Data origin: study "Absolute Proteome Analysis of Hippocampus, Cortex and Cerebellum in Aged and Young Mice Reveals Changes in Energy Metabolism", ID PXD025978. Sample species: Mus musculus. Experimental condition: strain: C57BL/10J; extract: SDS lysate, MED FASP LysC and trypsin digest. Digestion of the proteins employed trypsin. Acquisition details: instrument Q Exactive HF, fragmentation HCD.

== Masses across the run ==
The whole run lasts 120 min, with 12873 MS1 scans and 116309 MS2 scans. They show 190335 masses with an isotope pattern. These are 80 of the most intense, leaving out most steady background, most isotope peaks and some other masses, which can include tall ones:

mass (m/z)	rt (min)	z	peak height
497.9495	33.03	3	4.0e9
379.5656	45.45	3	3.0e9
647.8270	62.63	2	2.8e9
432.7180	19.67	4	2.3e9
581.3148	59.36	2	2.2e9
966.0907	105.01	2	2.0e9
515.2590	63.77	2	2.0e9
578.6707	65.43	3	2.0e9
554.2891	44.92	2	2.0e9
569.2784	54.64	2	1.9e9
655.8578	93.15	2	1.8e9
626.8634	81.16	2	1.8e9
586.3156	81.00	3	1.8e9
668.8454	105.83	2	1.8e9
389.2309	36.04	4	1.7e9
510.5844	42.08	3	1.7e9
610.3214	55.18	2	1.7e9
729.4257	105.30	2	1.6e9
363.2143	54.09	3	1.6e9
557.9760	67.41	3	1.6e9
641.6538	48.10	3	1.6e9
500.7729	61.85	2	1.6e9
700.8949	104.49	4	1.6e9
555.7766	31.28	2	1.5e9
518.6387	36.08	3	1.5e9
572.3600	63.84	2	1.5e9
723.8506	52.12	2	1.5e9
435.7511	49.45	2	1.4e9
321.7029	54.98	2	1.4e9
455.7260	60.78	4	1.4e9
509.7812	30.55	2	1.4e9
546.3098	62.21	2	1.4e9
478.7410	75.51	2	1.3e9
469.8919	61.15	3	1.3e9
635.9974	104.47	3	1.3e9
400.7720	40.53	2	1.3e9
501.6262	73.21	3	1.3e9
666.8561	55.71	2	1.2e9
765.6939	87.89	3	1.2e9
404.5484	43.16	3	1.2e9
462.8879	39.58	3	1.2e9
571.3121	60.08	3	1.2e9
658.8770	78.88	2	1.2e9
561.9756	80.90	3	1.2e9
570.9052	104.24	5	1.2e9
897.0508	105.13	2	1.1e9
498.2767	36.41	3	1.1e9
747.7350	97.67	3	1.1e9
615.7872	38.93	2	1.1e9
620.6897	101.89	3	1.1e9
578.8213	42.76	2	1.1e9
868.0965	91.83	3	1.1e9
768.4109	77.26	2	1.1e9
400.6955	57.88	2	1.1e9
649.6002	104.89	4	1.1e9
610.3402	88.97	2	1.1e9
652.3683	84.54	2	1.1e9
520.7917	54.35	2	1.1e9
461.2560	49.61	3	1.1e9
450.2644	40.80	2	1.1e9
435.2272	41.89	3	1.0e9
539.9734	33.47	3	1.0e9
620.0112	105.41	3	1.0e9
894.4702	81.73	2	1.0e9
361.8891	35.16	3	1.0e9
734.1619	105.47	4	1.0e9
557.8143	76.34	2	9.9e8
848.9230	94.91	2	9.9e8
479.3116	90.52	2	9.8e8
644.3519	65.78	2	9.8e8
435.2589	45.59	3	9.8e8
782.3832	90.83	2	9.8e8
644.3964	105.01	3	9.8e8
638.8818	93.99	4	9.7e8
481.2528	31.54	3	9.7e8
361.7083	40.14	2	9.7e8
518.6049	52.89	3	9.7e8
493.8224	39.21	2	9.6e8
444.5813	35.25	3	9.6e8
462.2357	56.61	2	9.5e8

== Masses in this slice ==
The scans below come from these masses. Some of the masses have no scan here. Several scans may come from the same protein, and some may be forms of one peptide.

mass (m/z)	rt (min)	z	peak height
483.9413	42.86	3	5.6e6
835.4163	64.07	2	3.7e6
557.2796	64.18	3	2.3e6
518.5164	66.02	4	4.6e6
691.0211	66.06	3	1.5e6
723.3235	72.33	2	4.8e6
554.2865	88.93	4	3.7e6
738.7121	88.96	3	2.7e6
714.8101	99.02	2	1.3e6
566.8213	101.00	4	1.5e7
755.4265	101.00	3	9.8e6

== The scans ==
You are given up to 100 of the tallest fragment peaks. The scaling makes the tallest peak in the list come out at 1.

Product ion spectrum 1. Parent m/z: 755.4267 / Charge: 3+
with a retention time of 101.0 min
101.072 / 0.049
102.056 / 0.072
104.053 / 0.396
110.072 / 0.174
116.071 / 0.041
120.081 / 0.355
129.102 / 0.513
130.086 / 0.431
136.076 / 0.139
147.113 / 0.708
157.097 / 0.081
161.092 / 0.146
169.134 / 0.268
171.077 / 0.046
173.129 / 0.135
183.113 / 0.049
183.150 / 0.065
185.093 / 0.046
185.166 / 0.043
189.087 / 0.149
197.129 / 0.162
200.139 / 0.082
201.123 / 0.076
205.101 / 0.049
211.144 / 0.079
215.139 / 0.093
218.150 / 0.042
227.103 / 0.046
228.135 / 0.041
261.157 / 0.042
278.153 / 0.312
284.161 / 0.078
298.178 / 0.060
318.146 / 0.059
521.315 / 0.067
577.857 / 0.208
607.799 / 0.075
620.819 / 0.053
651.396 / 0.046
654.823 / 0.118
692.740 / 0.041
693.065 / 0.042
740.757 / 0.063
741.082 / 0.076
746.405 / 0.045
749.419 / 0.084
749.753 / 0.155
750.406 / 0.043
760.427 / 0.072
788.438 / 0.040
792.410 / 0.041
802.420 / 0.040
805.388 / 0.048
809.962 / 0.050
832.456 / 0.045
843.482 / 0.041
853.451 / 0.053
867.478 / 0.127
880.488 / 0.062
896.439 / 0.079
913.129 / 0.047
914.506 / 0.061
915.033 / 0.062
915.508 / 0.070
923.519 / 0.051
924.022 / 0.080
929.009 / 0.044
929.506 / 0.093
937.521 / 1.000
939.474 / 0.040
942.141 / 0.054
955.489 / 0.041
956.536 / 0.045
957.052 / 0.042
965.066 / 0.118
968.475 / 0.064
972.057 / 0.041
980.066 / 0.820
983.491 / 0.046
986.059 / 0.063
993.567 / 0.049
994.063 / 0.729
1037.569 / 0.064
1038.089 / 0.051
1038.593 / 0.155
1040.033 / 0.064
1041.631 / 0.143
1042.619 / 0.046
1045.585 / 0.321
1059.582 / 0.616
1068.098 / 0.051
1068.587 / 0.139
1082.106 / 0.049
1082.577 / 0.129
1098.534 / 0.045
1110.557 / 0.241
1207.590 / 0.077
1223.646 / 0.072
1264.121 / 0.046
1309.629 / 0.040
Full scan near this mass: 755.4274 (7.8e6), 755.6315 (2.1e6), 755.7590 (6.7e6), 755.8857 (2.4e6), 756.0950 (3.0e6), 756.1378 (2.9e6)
Labelled peaks: 147.113 (y(1)) | 278.153 (y(2)) | 1041.631 (y(9)) | 521.315 (y(9)++) | 577.857 (y(10)++) | 965.066 (y(16)++) | 1038.593 (y(17)++) | 1082.106 (y(18)++) | 189.087 (b(2)) | 853.451 (b(7)) | 1110.557 (b(9)) | 1223.646 (b(10)) | 788.438 (b(13)++) | 880.488 (b(15)++) | 937.521 (b(16)++) | 994.063 (b(17)++) | 1059.582 (b(18)++) | 129.102 (y(1)-H2O) | 130.086 (y(1)-NH3) | 956.536 (y(16)-NH3++) | 171.077 (b(2)-H2O) | 318.146 (b(3)-H2O) | 929.009 (b(16)-NH3++) | 161.092 (a(2)) | 749.419 (precursor-H2O+++) | 749.753 (precursor-NH3+++) | 169.134 (internal PV-CO) | 183.150 (internal LP-CO) | 197.129 (internal PV) | 200.139 (internal NI-CO) | 211.144 (internal LP) | 228.135 (internal NI) | 651.396 (internal PVRLAN) | 101.072 (imm(Q)) | 102.056 (imm(E)) | 104.053 (imm(M)) | 120.081 (imm(F)) | 929.506 (b(16)-NH3++ 13C)
Peptide candidates:
* TSFTFLRQELPVRLANIMK (99%)
From: [Pyruvate dehydrogenase (acetyl-transferring)] kinase isozyme 2, mitochondrial (Pdk2, Q9JK42)

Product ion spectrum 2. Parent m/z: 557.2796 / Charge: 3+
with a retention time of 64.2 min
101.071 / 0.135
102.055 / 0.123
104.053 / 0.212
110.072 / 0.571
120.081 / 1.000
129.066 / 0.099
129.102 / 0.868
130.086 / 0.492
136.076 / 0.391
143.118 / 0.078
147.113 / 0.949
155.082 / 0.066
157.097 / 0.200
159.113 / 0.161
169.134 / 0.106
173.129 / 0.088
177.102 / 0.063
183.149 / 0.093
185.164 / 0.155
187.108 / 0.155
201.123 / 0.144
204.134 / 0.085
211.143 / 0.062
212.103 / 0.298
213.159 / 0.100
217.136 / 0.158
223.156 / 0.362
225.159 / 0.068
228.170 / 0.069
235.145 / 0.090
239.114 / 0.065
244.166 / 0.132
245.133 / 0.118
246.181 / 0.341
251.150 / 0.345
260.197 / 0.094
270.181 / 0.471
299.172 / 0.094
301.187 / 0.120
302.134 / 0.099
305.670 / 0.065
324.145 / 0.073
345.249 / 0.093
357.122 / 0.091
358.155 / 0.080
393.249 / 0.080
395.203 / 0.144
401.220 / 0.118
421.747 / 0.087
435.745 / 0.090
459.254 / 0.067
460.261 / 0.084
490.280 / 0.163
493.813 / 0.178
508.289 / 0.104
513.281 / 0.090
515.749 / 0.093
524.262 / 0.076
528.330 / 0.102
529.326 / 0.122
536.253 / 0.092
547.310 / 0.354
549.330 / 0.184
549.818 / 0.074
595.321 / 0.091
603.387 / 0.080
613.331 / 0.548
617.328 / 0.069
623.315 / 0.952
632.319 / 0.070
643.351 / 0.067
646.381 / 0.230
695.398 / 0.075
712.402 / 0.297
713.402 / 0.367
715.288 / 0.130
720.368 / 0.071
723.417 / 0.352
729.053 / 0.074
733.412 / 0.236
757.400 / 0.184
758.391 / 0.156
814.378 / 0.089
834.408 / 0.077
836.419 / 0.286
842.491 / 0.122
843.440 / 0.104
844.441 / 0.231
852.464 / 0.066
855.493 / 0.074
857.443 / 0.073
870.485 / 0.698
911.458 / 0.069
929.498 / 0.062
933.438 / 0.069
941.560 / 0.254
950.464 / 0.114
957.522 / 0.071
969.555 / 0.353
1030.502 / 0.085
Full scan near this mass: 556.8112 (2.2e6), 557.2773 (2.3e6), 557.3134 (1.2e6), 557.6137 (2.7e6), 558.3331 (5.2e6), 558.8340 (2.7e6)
Labelled peaks: 147.113 (y(1)) | 246.181 (y(2)) | 345.249 (y(3)) | 173.129 (y(3)++) | 547.310 (y(5)) | 646.381 (y(6)) | 733.412 (y(7)) | 836.419 (y(8)) | 950.464 (y(9)) | 524.262 (y(10)++) | 251.150 (b(2)) | 395.203 (b(4)) | 508.289 (b(5)) | 623.315 (b(6)) | 720.368 (b(7)) | 834.408 (b(8)) | 129.102 (y(1)-H2O) | 130.086 (y(1)-NH3) | 228.170 (y(2)-H2O) | 933.438 (y(9)-NH3) | 515.749 (y(10)-NH3++) | 490.280 (b(5)-H2O) | 223.156 (a(2)) | 595.321 (a(6)) | 302.134 (internal VSD) | 110.072 (imm(H))
Peptide candidates:
* HIGSIDPNCSVSDVVK (99%)
From: [Pyruvate dehydrogenase (acetyl-transferring)] kinase isozyme 2, mitochondrial (Pdk2, Q9JK42)
Probable co-eluting peptide: GVLMVGPPGTGK, 2+, precursor 556.81. Ions: 157.097 (b(2)) | 204.134 (y(2)) | 270.181 (b(3)) | 401.220 (b(4)) | 459.254 (y(5)) | 613.331 (y(7)) | 712.402 (y(8)) | 843.440 (y(9))

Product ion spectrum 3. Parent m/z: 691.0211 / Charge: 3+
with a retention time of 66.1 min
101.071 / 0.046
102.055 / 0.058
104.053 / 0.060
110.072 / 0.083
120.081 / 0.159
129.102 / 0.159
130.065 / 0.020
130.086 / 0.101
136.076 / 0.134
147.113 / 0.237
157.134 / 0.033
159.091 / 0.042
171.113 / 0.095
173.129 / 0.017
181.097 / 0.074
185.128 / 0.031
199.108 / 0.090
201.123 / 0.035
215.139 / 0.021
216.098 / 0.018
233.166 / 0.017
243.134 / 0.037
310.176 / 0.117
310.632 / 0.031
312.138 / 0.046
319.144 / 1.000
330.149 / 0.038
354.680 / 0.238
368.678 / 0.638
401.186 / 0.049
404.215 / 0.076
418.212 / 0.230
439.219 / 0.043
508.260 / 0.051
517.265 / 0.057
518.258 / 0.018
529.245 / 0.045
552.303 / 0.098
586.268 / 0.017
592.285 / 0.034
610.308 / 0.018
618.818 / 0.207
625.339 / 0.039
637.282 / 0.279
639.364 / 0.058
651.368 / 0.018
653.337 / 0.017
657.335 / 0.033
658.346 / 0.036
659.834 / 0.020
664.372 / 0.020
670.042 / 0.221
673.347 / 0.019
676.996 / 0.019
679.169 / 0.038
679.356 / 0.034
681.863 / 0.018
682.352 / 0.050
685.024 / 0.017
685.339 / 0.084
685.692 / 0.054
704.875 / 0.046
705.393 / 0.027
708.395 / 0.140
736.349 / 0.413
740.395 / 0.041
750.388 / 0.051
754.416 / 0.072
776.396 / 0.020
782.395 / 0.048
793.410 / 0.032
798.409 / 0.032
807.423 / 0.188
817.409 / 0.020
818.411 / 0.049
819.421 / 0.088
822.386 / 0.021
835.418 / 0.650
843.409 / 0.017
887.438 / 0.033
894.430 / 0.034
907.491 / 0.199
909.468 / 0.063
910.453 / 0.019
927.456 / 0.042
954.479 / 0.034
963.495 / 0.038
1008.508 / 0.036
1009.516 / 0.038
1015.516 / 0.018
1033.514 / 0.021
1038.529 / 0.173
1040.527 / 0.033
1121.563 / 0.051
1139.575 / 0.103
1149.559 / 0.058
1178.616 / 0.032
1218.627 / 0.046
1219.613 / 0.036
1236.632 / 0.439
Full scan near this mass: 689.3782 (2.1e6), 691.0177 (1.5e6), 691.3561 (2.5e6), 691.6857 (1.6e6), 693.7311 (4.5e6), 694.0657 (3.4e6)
Labelled peaks: 147.113 (y(1)) | 310.176 (y(2)) | 439.219 (y(3)) | 552.303 (y(4)) | 651.368 (y(5)) | 708.395 (y(6)) | 907.491 (y(8)) | 1038.529 (y(9)) | 1139.575 (y(10)) | 1236.632 (y(11)) | 618.818 (y(11)++) | 637.282 (b(5)) | 319.144 (b(5)++) | 736.349 (b(6)) | 368.678 (b(6)++) | 835.418 (b(7)) | 418.212 (b(7)++) | 1033.514 (b(9)) | 517.265 (b(9)++) | 129.102 (y(1)-H2O) | 130.086 (y(1)-NH3) | 819.421 (y(7)-NH3) | 1121.563 (y(10)-H2O) | 1218.627 (y(11)-H2O) | 1219.613 (y(11)-NH3) | 610.308 (y(11)-NH3++) | 659.834 (y(12)-NH3++) | 310.632 (b(5)-NH3++) | 817.409 (b(7)-H2O) | 1015.516 (b(9)-H2O) | 508.260 (b(9)-H2O++) | 807.423 (a(7)) | 685.339 (precursor-NH3+++) | 171.113 (internal PT-CO) | 181.097 (internal PT-H2O) | 199.108 (internal PT) | 215.139 (internal LE-CO) | 243.134 (internal LE) | 312.138 (internal PTM-H2O) | 330.149 (internal PTM) | 401.186 (internal PTMA) | 529.245 (internal PTMAQ) | 586.268 (internal PTMAQG) | 101.071 (imm(Q)) | 102.055 (imm(E)) | 104.053 (imm(M)) | 110.072 (imm(H)) | 136.076 (imm(Y))
Peptide candidates:
* NRHNDVVPTMAQGVLEYK (50%)
* NRHNDVVPTMAQGVIEYK (50%)
Leucine and isoleucine cannot be told apart here.
From: [Pyruvate dehydrogenase (acetyl-transferring)] kinase isozyme 2, mitochondrial (Pdk2, Q9JK42) (or a close relative)

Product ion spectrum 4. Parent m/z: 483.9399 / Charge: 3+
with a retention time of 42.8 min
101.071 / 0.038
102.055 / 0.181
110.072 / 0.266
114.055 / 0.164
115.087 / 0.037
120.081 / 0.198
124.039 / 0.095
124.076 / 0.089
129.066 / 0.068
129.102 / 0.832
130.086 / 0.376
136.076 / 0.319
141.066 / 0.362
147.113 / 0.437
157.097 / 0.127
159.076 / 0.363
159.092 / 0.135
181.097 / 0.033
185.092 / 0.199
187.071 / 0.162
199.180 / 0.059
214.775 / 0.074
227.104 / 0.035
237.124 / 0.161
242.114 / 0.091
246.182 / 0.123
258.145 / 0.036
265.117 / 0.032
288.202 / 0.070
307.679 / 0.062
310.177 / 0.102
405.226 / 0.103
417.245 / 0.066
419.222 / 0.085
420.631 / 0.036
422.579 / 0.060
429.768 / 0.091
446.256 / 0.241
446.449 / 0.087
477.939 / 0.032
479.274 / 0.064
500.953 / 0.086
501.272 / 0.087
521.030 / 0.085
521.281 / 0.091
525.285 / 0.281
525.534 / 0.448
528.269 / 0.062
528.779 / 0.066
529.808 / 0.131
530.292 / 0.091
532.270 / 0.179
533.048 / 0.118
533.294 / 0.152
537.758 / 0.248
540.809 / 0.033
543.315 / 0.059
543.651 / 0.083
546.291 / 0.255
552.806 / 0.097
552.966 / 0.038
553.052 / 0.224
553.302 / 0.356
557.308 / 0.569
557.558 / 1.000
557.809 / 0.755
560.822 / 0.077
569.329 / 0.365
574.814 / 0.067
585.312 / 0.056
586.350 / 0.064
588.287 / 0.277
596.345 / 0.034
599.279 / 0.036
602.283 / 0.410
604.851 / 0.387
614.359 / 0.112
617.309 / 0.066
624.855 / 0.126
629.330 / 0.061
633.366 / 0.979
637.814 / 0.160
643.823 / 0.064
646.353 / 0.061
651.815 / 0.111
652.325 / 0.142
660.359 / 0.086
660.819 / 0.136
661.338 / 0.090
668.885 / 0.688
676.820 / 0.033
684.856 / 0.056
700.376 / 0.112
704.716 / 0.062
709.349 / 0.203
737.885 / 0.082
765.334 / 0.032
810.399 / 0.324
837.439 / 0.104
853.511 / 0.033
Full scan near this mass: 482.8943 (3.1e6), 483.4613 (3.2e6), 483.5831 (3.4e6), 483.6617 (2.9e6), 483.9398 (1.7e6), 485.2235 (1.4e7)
Labelled peaks: 147.113 (y(1)) | 246.182 (y(2)) | 853.511 (y(7)) | 604.851 (y(11)++) | 633.366 (y(12)++) | 422.579 (y(12)+++) | 668.885 (y(13)++) | 446.256 (y(13)+++) | 114.055 (b(1)) | 185.092 (b(2)) | 242.114 (b(3)) | 129.102 (y(1)-H2O) | 130.086 (y(1)-NH3) | 560.822 (y(10)-NH3++) | 596.345 (y(11)-NH3++) | 624.855 (y(12)-NH3++) | 501.272 (b(11)-NH3++) | 157.097 (a(2)) | 477.939 (precursor-H2O+++) | 159.092 (imm(W))
Peptide candidates:
* (ac)-AAGAGARPAPRWVK (98%)
From: Cholinephosphotransferase 1 (Chpt1, Q8C025)
Probable co-eluting peptide: GVTYEELR, 2+, precursor 483.75. Ions: 258.145 (b(3)) | 288.202 (y(2)) | 417.245 (y(3)) | 546.291 (y(4)) | 709.349 (y(5)) | 810.399 (y(6))

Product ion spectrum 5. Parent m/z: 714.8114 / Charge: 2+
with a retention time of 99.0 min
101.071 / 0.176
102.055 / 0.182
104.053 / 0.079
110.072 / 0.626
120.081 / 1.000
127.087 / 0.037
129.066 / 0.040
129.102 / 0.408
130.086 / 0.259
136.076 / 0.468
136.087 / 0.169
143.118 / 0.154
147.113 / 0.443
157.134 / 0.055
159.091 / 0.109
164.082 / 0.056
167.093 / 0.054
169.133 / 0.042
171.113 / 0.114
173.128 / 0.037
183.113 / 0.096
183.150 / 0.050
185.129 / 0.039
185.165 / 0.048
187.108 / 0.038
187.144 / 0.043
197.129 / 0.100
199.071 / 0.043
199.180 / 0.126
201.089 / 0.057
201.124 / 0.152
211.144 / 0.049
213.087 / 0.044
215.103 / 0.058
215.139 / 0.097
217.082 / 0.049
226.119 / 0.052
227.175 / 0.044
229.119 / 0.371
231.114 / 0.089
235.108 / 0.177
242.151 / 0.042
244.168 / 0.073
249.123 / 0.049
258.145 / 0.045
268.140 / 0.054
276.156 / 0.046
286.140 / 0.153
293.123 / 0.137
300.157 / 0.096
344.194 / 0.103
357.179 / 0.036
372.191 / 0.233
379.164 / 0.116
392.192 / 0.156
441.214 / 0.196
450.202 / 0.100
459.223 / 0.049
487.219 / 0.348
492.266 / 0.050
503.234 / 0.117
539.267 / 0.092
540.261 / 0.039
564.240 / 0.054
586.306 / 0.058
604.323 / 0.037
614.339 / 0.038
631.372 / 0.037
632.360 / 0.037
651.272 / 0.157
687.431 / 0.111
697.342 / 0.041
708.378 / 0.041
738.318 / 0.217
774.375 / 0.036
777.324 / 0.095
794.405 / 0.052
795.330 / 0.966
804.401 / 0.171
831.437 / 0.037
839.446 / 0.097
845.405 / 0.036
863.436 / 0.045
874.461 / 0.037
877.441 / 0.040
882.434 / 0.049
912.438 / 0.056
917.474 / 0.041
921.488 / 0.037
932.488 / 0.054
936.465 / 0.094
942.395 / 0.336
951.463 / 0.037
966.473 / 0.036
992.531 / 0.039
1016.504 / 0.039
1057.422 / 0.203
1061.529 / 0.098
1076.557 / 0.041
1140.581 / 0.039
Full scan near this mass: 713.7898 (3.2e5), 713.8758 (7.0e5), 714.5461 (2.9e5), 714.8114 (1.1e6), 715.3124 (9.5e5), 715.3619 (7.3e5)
Labelled peaks: 147.113 (y(1)) | 276.156 (y(2)) | 379.164 (y(3)) | 450.202 (y(4)) | 564.240 (y(5)) | 651.272 (y(6)) | 738.318 (y(7)) | 795.330 (y(8)) | 942.395 (y(9)) | 1057.422 (y(10)) | 372.191 (b(3)) | 487.219 (b(4)) | 129.102 (y(1)-H2O) | 130.086 (y(1)-NH3) | 258.145 (y(2)-H2O) | 777.324 (y(8)-H2O) | 231.114 (a(2)) | 344.194 (a(3)) | 459.223 (a(4)) | 101.071 (imm(Q)) | 102.055 (imm(E)) | 120.081 (imm(F))
Peptide candidates:
* (pyro)-QFLDFGSSNACEK (99%)
From: [Pyruvate dehydrogenase (acetyl-transferring)] kinase isozyme 2, mitochondrial (Pdk2, Q9JK42)

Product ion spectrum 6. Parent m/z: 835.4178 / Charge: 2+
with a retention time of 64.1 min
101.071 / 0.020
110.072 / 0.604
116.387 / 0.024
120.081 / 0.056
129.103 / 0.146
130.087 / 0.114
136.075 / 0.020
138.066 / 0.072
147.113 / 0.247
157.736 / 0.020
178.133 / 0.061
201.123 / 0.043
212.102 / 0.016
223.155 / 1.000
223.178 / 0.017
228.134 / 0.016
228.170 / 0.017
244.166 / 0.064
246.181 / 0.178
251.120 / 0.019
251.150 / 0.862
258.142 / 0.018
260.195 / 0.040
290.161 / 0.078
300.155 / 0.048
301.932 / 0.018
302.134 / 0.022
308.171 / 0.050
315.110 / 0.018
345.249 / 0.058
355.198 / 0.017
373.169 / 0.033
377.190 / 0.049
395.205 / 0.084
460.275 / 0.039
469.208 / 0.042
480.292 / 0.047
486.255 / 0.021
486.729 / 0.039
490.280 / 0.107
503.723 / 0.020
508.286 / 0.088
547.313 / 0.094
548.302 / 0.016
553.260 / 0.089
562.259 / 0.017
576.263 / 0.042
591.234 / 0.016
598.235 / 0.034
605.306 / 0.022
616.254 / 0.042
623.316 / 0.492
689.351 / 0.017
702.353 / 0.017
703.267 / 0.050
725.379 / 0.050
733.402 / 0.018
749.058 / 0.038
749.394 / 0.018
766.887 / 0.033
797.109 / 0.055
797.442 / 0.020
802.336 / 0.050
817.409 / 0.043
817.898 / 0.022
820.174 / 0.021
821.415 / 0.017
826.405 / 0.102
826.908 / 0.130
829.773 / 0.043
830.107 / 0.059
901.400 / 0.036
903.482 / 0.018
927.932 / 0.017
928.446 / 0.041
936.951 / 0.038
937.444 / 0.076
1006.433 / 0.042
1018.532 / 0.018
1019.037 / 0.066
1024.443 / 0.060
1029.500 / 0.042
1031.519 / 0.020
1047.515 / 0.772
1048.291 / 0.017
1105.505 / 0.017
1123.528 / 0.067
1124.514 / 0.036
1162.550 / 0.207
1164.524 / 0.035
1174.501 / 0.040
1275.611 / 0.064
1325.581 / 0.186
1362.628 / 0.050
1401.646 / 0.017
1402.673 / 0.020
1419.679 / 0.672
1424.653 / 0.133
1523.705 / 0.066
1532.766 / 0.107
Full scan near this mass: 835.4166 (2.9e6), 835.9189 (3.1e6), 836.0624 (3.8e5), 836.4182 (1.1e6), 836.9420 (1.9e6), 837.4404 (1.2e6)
The same neutral mass as scan 2, in a different charge state and at about the same time. Shared peaks include that scan's b(4), b(5), b(6), y(1), y(2), y(3), y(5) and y(7).
Labelled peaks: 147.113 (y(1)) | 246.181 (y(2)) | 345.249 (y(3)) | 460.275 (y(4)) | 547.313 (y(5)) | 733.402 (y(7)) | 1047.515 (y(10)) | 1162.550 (y(11)) | 1275.611 (y(12)) | 1419.679 (y(14)) | 1532.766 (y(15)) | 766.887 (y(15)++) | 251.150 (b(2)) | 308.171 (b(3)) | 395.205 (b(4)) | 508.286 (b(5)) | 623.316 (b(6)) | 469.208 (b(9)++) | 1024.443 (b(10)) | 1123.528 (b(11)) | 562.259 (b(11)++) | 1325.581 (b(13)) | 1424.653 (b(14)) | 1523.705 (b(15)) | 129.103 (y(1)-H2O) | 130.087 (y(1)-NH3) | 228.170 (y(2)-H2O) | 1029.500 (y(10)-H2O) | 1401.646 (y(14)-H2O) | 1402.673 (y(14)-NH3) | 290.161 (b(3)-H2O) | 377.190 (b(4)-H2O) | 490.280 (b(5)-H2O) | 605.306 (b(6)-H2O) | 702.353 (b(7)-H2O) | 1006.433 (b(10)-H2O) | 503.723 (b(10)-H2O++) | 1105.505 (b(11)-H2O) | 553.260 (b(11)-H2O++) | 223.155 (a(2)) | 480.292 (a(5)) | 826.405 (precursor-H2O++) | 826.908 (precursor-NH3++) | 201.123 (internal SI) | 212.102 (internal PN) | 302.134 (internal VSD) | 315.110 (internal PNC) | 373.169 (internal GSID) | 110.072 (imm(H))
Peptide candidates:
* HIGSIDPNCSVSDVVK (99%)
From: [Pyruvate dehydrogenase (acetyl-transferring)] kinase isozyme 2, mitochondrial (Pdk2, Q9JK42)

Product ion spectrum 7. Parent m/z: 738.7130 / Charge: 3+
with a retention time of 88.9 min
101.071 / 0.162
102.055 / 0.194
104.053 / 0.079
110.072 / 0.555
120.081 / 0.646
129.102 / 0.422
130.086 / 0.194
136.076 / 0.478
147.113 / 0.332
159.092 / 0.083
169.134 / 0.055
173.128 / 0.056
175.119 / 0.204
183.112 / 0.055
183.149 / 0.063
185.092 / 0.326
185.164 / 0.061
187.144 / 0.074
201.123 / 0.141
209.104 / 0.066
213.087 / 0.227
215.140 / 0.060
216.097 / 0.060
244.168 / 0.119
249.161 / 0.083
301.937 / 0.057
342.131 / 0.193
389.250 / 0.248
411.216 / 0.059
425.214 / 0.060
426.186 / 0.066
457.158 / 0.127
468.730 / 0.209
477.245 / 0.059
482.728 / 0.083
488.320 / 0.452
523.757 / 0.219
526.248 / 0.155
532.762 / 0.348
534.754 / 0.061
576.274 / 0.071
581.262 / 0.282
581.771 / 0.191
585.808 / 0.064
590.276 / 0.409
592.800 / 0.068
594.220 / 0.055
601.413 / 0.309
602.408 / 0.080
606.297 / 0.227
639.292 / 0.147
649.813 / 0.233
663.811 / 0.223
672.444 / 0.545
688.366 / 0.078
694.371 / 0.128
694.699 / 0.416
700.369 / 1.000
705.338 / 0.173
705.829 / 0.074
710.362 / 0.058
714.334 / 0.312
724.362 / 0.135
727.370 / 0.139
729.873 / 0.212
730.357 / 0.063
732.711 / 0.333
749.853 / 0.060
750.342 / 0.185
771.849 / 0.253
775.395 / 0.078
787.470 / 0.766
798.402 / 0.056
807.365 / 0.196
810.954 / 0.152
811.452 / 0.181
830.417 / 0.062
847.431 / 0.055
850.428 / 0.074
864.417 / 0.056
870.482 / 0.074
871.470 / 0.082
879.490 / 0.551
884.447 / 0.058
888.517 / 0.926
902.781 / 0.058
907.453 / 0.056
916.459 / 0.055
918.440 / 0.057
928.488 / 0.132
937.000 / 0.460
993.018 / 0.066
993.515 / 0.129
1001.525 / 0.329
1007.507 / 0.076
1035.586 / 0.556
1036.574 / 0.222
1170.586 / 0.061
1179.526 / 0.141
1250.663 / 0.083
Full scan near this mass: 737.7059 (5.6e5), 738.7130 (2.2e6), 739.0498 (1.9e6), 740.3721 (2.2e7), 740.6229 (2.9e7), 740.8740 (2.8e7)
Labelled peaks: 175.119 (y(1)) | 389.250 (y(3)) | 488.320 (y(4)) | 601.413 (y(5)) | 672.444 (y(6)) | 787.470 (y(7)) | 888.517 (y(8)) | 1035.586 (y(9)) | 1250.663 (y(11)) | 810.954 (y(14)++) | 879.490 (y(15)++) | 937.000 (y(16)++) | 1001.525 (y(17)++) | 700.369 (y(18)+++) | 213.087 (b(2)) | 342.131 (b(3)) | 457.158 (b(4)) | 594.220 (b(5)) | 426.186 (b(7)++) | 482.728 (b(8)++) | 526.248 (b(9)++) | 1179.526 (b(10)) | 590.276 (b(10)++) | 663.811 (b(11)++) | 714.334 (b(12)++) | 771.849 (b(13)++) | 807.365 (b(14)++) | 870.482 (y(15)-H2O++) | 928.488 (y(16)-NH3++) | 993.018 (y(17)-NH3++) | 581.262 (b(10)-H2O++) | 581.771 (b(10)-NH3++) | 705.338 (b(12)-H2O++) | 705.829 (b(12)-NH3++) | 185.092 (a(2)) | 732.711 (precursor-H2O+++) | 173.128 (internal LS-CO) | 183.112 (internal LS-H2O) | 187.144 (internal TL-CO) | 201.123 (internal LS) | 215.140 (internal TL) | 216.097 (internal SQ) | 101.071 (imm(Q)) | 102.055 (imm(E)) | 110.072 (imm(H)) | 120.081 (imm(F)) | 811.452 (y(14)++ 13C) | 993.515 (y(17)-NH3++ 13C)
Peptide candidates:
* DPEDHRTLSQFTDALVTIR (99%)
From: [Pyruvate dehydrogenase (acetyl-transferring)] kinase isozyme 2, mitochondrial (Pdk2, Q9JK42)

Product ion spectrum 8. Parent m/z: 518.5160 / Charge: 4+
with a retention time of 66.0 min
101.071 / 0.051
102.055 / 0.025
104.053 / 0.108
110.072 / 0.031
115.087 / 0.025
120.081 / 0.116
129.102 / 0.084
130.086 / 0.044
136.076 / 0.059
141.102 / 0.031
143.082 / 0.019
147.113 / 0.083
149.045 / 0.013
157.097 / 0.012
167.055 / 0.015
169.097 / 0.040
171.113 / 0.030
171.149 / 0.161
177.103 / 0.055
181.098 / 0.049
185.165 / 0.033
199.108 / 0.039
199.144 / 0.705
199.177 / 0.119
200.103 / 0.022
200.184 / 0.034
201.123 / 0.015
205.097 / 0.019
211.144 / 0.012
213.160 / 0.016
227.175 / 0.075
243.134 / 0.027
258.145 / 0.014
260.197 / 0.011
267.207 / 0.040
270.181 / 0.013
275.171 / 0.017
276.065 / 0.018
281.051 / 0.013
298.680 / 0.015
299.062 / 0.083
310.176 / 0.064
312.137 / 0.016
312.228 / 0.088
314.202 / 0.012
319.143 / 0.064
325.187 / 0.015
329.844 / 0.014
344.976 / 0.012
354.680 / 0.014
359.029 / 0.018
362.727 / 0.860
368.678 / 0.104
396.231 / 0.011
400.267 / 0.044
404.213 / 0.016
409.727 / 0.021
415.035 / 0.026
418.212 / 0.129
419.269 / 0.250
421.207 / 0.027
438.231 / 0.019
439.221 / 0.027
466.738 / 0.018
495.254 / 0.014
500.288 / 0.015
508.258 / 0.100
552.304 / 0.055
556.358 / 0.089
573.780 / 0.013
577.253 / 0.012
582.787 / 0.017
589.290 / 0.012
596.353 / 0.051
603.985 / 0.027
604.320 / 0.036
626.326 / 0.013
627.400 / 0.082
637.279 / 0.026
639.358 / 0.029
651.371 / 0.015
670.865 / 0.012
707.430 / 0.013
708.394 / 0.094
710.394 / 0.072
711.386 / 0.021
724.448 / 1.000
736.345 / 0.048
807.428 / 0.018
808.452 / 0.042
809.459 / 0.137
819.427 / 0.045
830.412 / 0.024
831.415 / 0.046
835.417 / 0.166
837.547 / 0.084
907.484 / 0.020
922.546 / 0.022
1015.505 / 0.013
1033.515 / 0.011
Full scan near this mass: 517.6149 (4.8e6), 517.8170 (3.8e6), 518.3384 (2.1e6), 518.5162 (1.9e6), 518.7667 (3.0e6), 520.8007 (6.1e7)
Labelled peaks: 147.113 (y(1)) | 310.176 (y(2)) | 439.221 (y(3)) | 552.304 (y(4)) | 651.371 (y(5)) | 708.394 (y(6)) | 907.484 (y(8)) | 637.279 (b(5)) | 319.143 (b(5)++) | 736.345 (b(6)) | 368.678 (b(6)++) | 835.417 (b(7)) | 418.212 (b(7)++) | 466.738 (b(8)++) | 1033.515 (b(9)) | 582.787 (b(10)++) | 129.102 (y(1)-H2O) | 130.086 (y(1)-NH3) | 421.207 (y(3)-H2O) | 819.427 (y(7)-NH3) | 409.727 (y(7)-H2O++) | 1015.505 (b(9)-H2O) | 508.258 (b(9)-H2O++) | 573.780 (b(10)-H2O++) | 807.428 (a(7)) | 270.181 (internal GVL) | 101.071 (imm(Q)) | 102.055 (imm(E)) | 104.053 (imm(M)) | 110.072 (imm(H)) | 136.076 (imm(Y))
Peptide candidates:
* NRHNDVVPTMAQGVLEYK (50%)
* NRHNDVVPTMAQGVIEYK (50%)
Leucine and isoleucine cannot be told apart here.
From: [Pyruvate dehydrogenase (acetyl-transferring)] kinase isozyme 2, mitochondrial (Pdk2, Q9JK42) (or a close relative)

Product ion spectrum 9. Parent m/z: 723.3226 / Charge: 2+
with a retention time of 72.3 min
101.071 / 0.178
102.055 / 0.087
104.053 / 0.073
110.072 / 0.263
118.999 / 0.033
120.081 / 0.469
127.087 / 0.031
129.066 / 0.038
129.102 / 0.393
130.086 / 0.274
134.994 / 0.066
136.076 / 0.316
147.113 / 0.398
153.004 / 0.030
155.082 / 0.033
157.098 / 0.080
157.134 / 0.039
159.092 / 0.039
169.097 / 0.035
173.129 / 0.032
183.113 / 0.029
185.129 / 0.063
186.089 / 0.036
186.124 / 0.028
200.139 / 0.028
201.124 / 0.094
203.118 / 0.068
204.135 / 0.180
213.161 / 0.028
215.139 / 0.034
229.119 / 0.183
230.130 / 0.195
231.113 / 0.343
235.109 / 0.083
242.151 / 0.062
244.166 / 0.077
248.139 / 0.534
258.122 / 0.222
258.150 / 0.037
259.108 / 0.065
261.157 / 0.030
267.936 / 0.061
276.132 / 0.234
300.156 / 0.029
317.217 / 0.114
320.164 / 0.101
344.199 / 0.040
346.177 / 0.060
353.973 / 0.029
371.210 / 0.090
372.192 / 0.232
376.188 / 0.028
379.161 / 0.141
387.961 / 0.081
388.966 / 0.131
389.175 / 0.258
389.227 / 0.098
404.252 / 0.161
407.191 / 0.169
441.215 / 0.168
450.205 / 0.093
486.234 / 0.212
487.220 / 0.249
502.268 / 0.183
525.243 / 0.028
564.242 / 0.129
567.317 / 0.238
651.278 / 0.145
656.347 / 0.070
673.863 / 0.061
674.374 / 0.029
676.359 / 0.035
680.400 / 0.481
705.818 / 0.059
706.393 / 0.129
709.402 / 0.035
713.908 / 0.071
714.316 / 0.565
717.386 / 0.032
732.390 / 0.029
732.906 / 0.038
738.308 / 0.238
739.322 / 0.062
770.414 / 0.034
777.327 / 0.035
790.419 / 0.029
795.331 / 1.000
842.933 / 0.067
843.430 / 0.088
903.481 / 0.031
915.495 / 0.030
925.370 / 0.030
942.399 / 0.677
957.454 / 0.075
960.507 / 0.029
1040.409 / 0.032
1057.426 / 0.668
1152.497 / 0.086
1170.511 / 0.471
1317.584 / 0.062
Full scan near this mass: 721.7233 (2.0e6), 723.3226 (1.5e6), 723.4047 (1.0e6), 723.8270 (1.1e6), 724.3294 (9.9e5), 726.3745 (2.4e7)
Relative to scan 5, this peptide measures about 17.02 Da heavier. Shared peaks include that scan's y(3), y(4), y(5), y(6), y(7), y(8), y(9) and y(10).
Labelled peaks: 147.113 (y(1)) | 379.161 (y(3)) | 450.205 (y(4)) | 564.242 (y(5)) | 651.278 (y(6)) | 738.308 (y(7)) | 795.331 (y(8)) | 942.399 (y(9)) | 1057.426 (y(10)) | 1317.584 (y(12)) | 276.132 (b(2)) | 1170.511 (b(11)) | 129.102 (y(1)-H2O) | 130.086 (y(1)-NH3) | 777.327 (y(8)-H2O) | 925.370 (y(9)-NH3) | 1040.409 (y(10)-NH3) | 258.122 (b(2)-H2O) | 259.108 (b(2)-NH3) | 371.210 (b(3)-H2O) | 372.192 (b(3)-NH3) | 486.234 (b(4)-H2O) | 487.220 (b(4)-NH3) | 1152.497 (b(11)-H2O) | 101.071 (a(1)) | 248.139 (a(2)) | 714.316 (precursor-H2O++) | 186.089 (internal NA) | 201.124 (internal LD-CO) | 229.119 (internal LD) | 261.157 (internal FL) | 376.188 (internal FLD) | 102.055 (imm(E)) | 120.081 (imm(F))
Peptide candidates:
* QFLDFGSSNACEK (99%)
From: [Pyruvate dehydrogenase (acetyl-transferring)] kinase isozyme 2, mitochondrial (Pdk2, Q9JK42)

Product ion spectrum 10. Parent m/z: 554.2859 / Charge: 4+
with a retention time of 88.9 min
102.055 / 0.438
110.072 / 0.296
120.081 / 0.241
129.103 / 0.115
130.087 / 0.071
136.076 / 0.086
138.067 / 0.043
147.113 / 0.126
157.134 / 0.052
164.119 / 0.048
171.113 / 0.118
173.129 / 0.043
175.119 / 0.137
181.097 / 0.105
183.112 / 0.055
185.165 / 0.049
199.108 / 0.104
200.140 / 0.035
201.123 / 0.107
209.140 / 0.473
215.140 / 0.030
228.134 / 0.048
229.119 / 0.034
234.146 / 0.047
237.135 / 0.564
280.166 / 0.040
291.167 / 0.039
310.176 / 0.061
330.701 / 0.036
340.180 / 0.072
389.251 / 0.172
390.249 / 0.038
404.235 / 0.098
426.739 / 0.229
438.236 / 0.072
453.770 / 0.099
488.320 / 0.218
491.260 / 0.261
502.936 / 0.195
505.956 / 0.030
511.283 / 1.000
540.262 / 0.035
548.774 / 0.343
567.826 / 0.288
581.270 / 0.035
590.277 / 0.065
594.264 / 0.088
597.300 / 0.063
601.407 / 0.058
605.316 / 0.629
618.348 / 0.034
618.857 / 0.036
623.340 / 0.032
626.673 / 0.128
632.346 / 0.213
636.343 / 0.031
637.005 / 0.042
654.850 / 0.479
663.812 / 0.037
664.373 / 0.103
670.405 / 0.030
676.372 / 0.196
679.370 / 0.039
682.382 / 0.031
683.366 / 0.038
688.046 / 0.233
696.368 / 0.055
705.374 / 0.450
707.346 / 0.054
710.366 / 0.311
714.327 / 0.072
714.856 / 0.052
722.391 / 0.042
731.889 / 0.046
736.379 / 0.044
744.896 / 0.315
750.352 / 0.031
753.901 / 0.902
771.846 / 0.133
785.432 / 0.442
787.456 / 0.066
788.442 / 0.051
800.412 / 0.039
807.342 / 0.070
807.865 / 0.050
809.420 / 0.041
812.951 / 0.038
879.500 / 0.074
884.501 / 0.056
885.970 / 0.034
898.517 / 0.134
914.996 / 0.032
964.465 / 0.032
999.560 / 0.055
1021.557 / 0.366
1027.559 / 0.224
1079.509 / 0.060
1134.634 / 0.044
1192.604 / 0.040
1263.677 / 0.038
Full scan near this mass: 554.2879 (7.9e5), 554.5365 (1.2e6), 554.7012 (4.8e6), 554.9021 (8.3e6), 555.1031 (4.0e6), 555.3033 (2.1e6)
The same neutral mass as scan 7, in a different charge state and at about the same time. Shared peaks include scan 7's b(12)++, b(13)++, y(1), y(3), y(4), y(5), y(7) and y(15)++.
Labelled peaks: 175.119 (y(1)) | 389.251 (y(3)) | 488.320 (y(4)) | 601.407 (y(5)) | 787.456 (y(7)) | 682.382 (y(12)++) | 879.500 (y(15)++) | 964.465 (b(8)) | 590.277 (b(10)++) | 663.812 (b(11)++) | 714.327 (b(12)++) | 771.846 (b(13)++) | 581.270 (b(10)-H2O++) | 102.055 (imm(E)) | 110.072 (imm(H)) | 120.081 (imm(F))
Peptide candidates:
* DPEDHRTLSQFTDALVTIR (90%)
From: [Pyruvate dehydrogenase (acetyl-transferring)] kinase isozyme 2, mitochondrial (Pdk2, Q9JK42)

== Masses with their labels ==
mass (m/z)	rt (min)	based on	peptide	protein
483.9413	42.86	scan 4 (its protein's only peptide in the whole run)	(ac)-AAGAGARPAPRWVK	Chpt1 (rests on one peptide)
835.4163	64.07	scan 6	HIGSIDPNCSVSDVVK	Pdk2
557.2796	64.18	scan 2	HIGSIDPNCSVSDVVK	Pdk2
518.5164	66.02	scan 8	NRHNDVVPTMAQGVLEYK (I or L uncertain)	Pdk2 (or a close relative)
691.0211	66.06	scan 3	NRHNDVVPTMAQGVLEYK (I or L uncertain)	Pdk2 (or a close relative)
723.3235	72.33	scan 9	QFLDFGSSNACEK	Pdk2
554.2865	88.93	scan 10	DPEDHRTLSQFTDALVTIR	Pdk2
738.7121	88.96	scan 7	DPEDHRTLSQFTDALVTIR	Pdk2
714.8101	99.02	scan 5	(pyro)-QFLDFGSSNACEK	Pdk2
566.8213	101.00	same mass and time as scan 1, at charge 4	TSFTFLRQELPVRLANIMK	Pdk2
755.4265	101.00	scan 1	TSFTFLRQELPVRLANIMK	Pdk2

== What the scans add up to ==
- Scans 1, 2, 3, 5, 6, 7, 8, 9 and 10: 5 peptides of [Pyruvate dehydrogenase (acetyl-transferring)] kinase isozyme 2, mitochondrial (Pdk2, Q9JK42). These scans cover residues 35-66, 102-138 and 187-202 of its 407 residues. 1 of the peptides could also come from a close relative.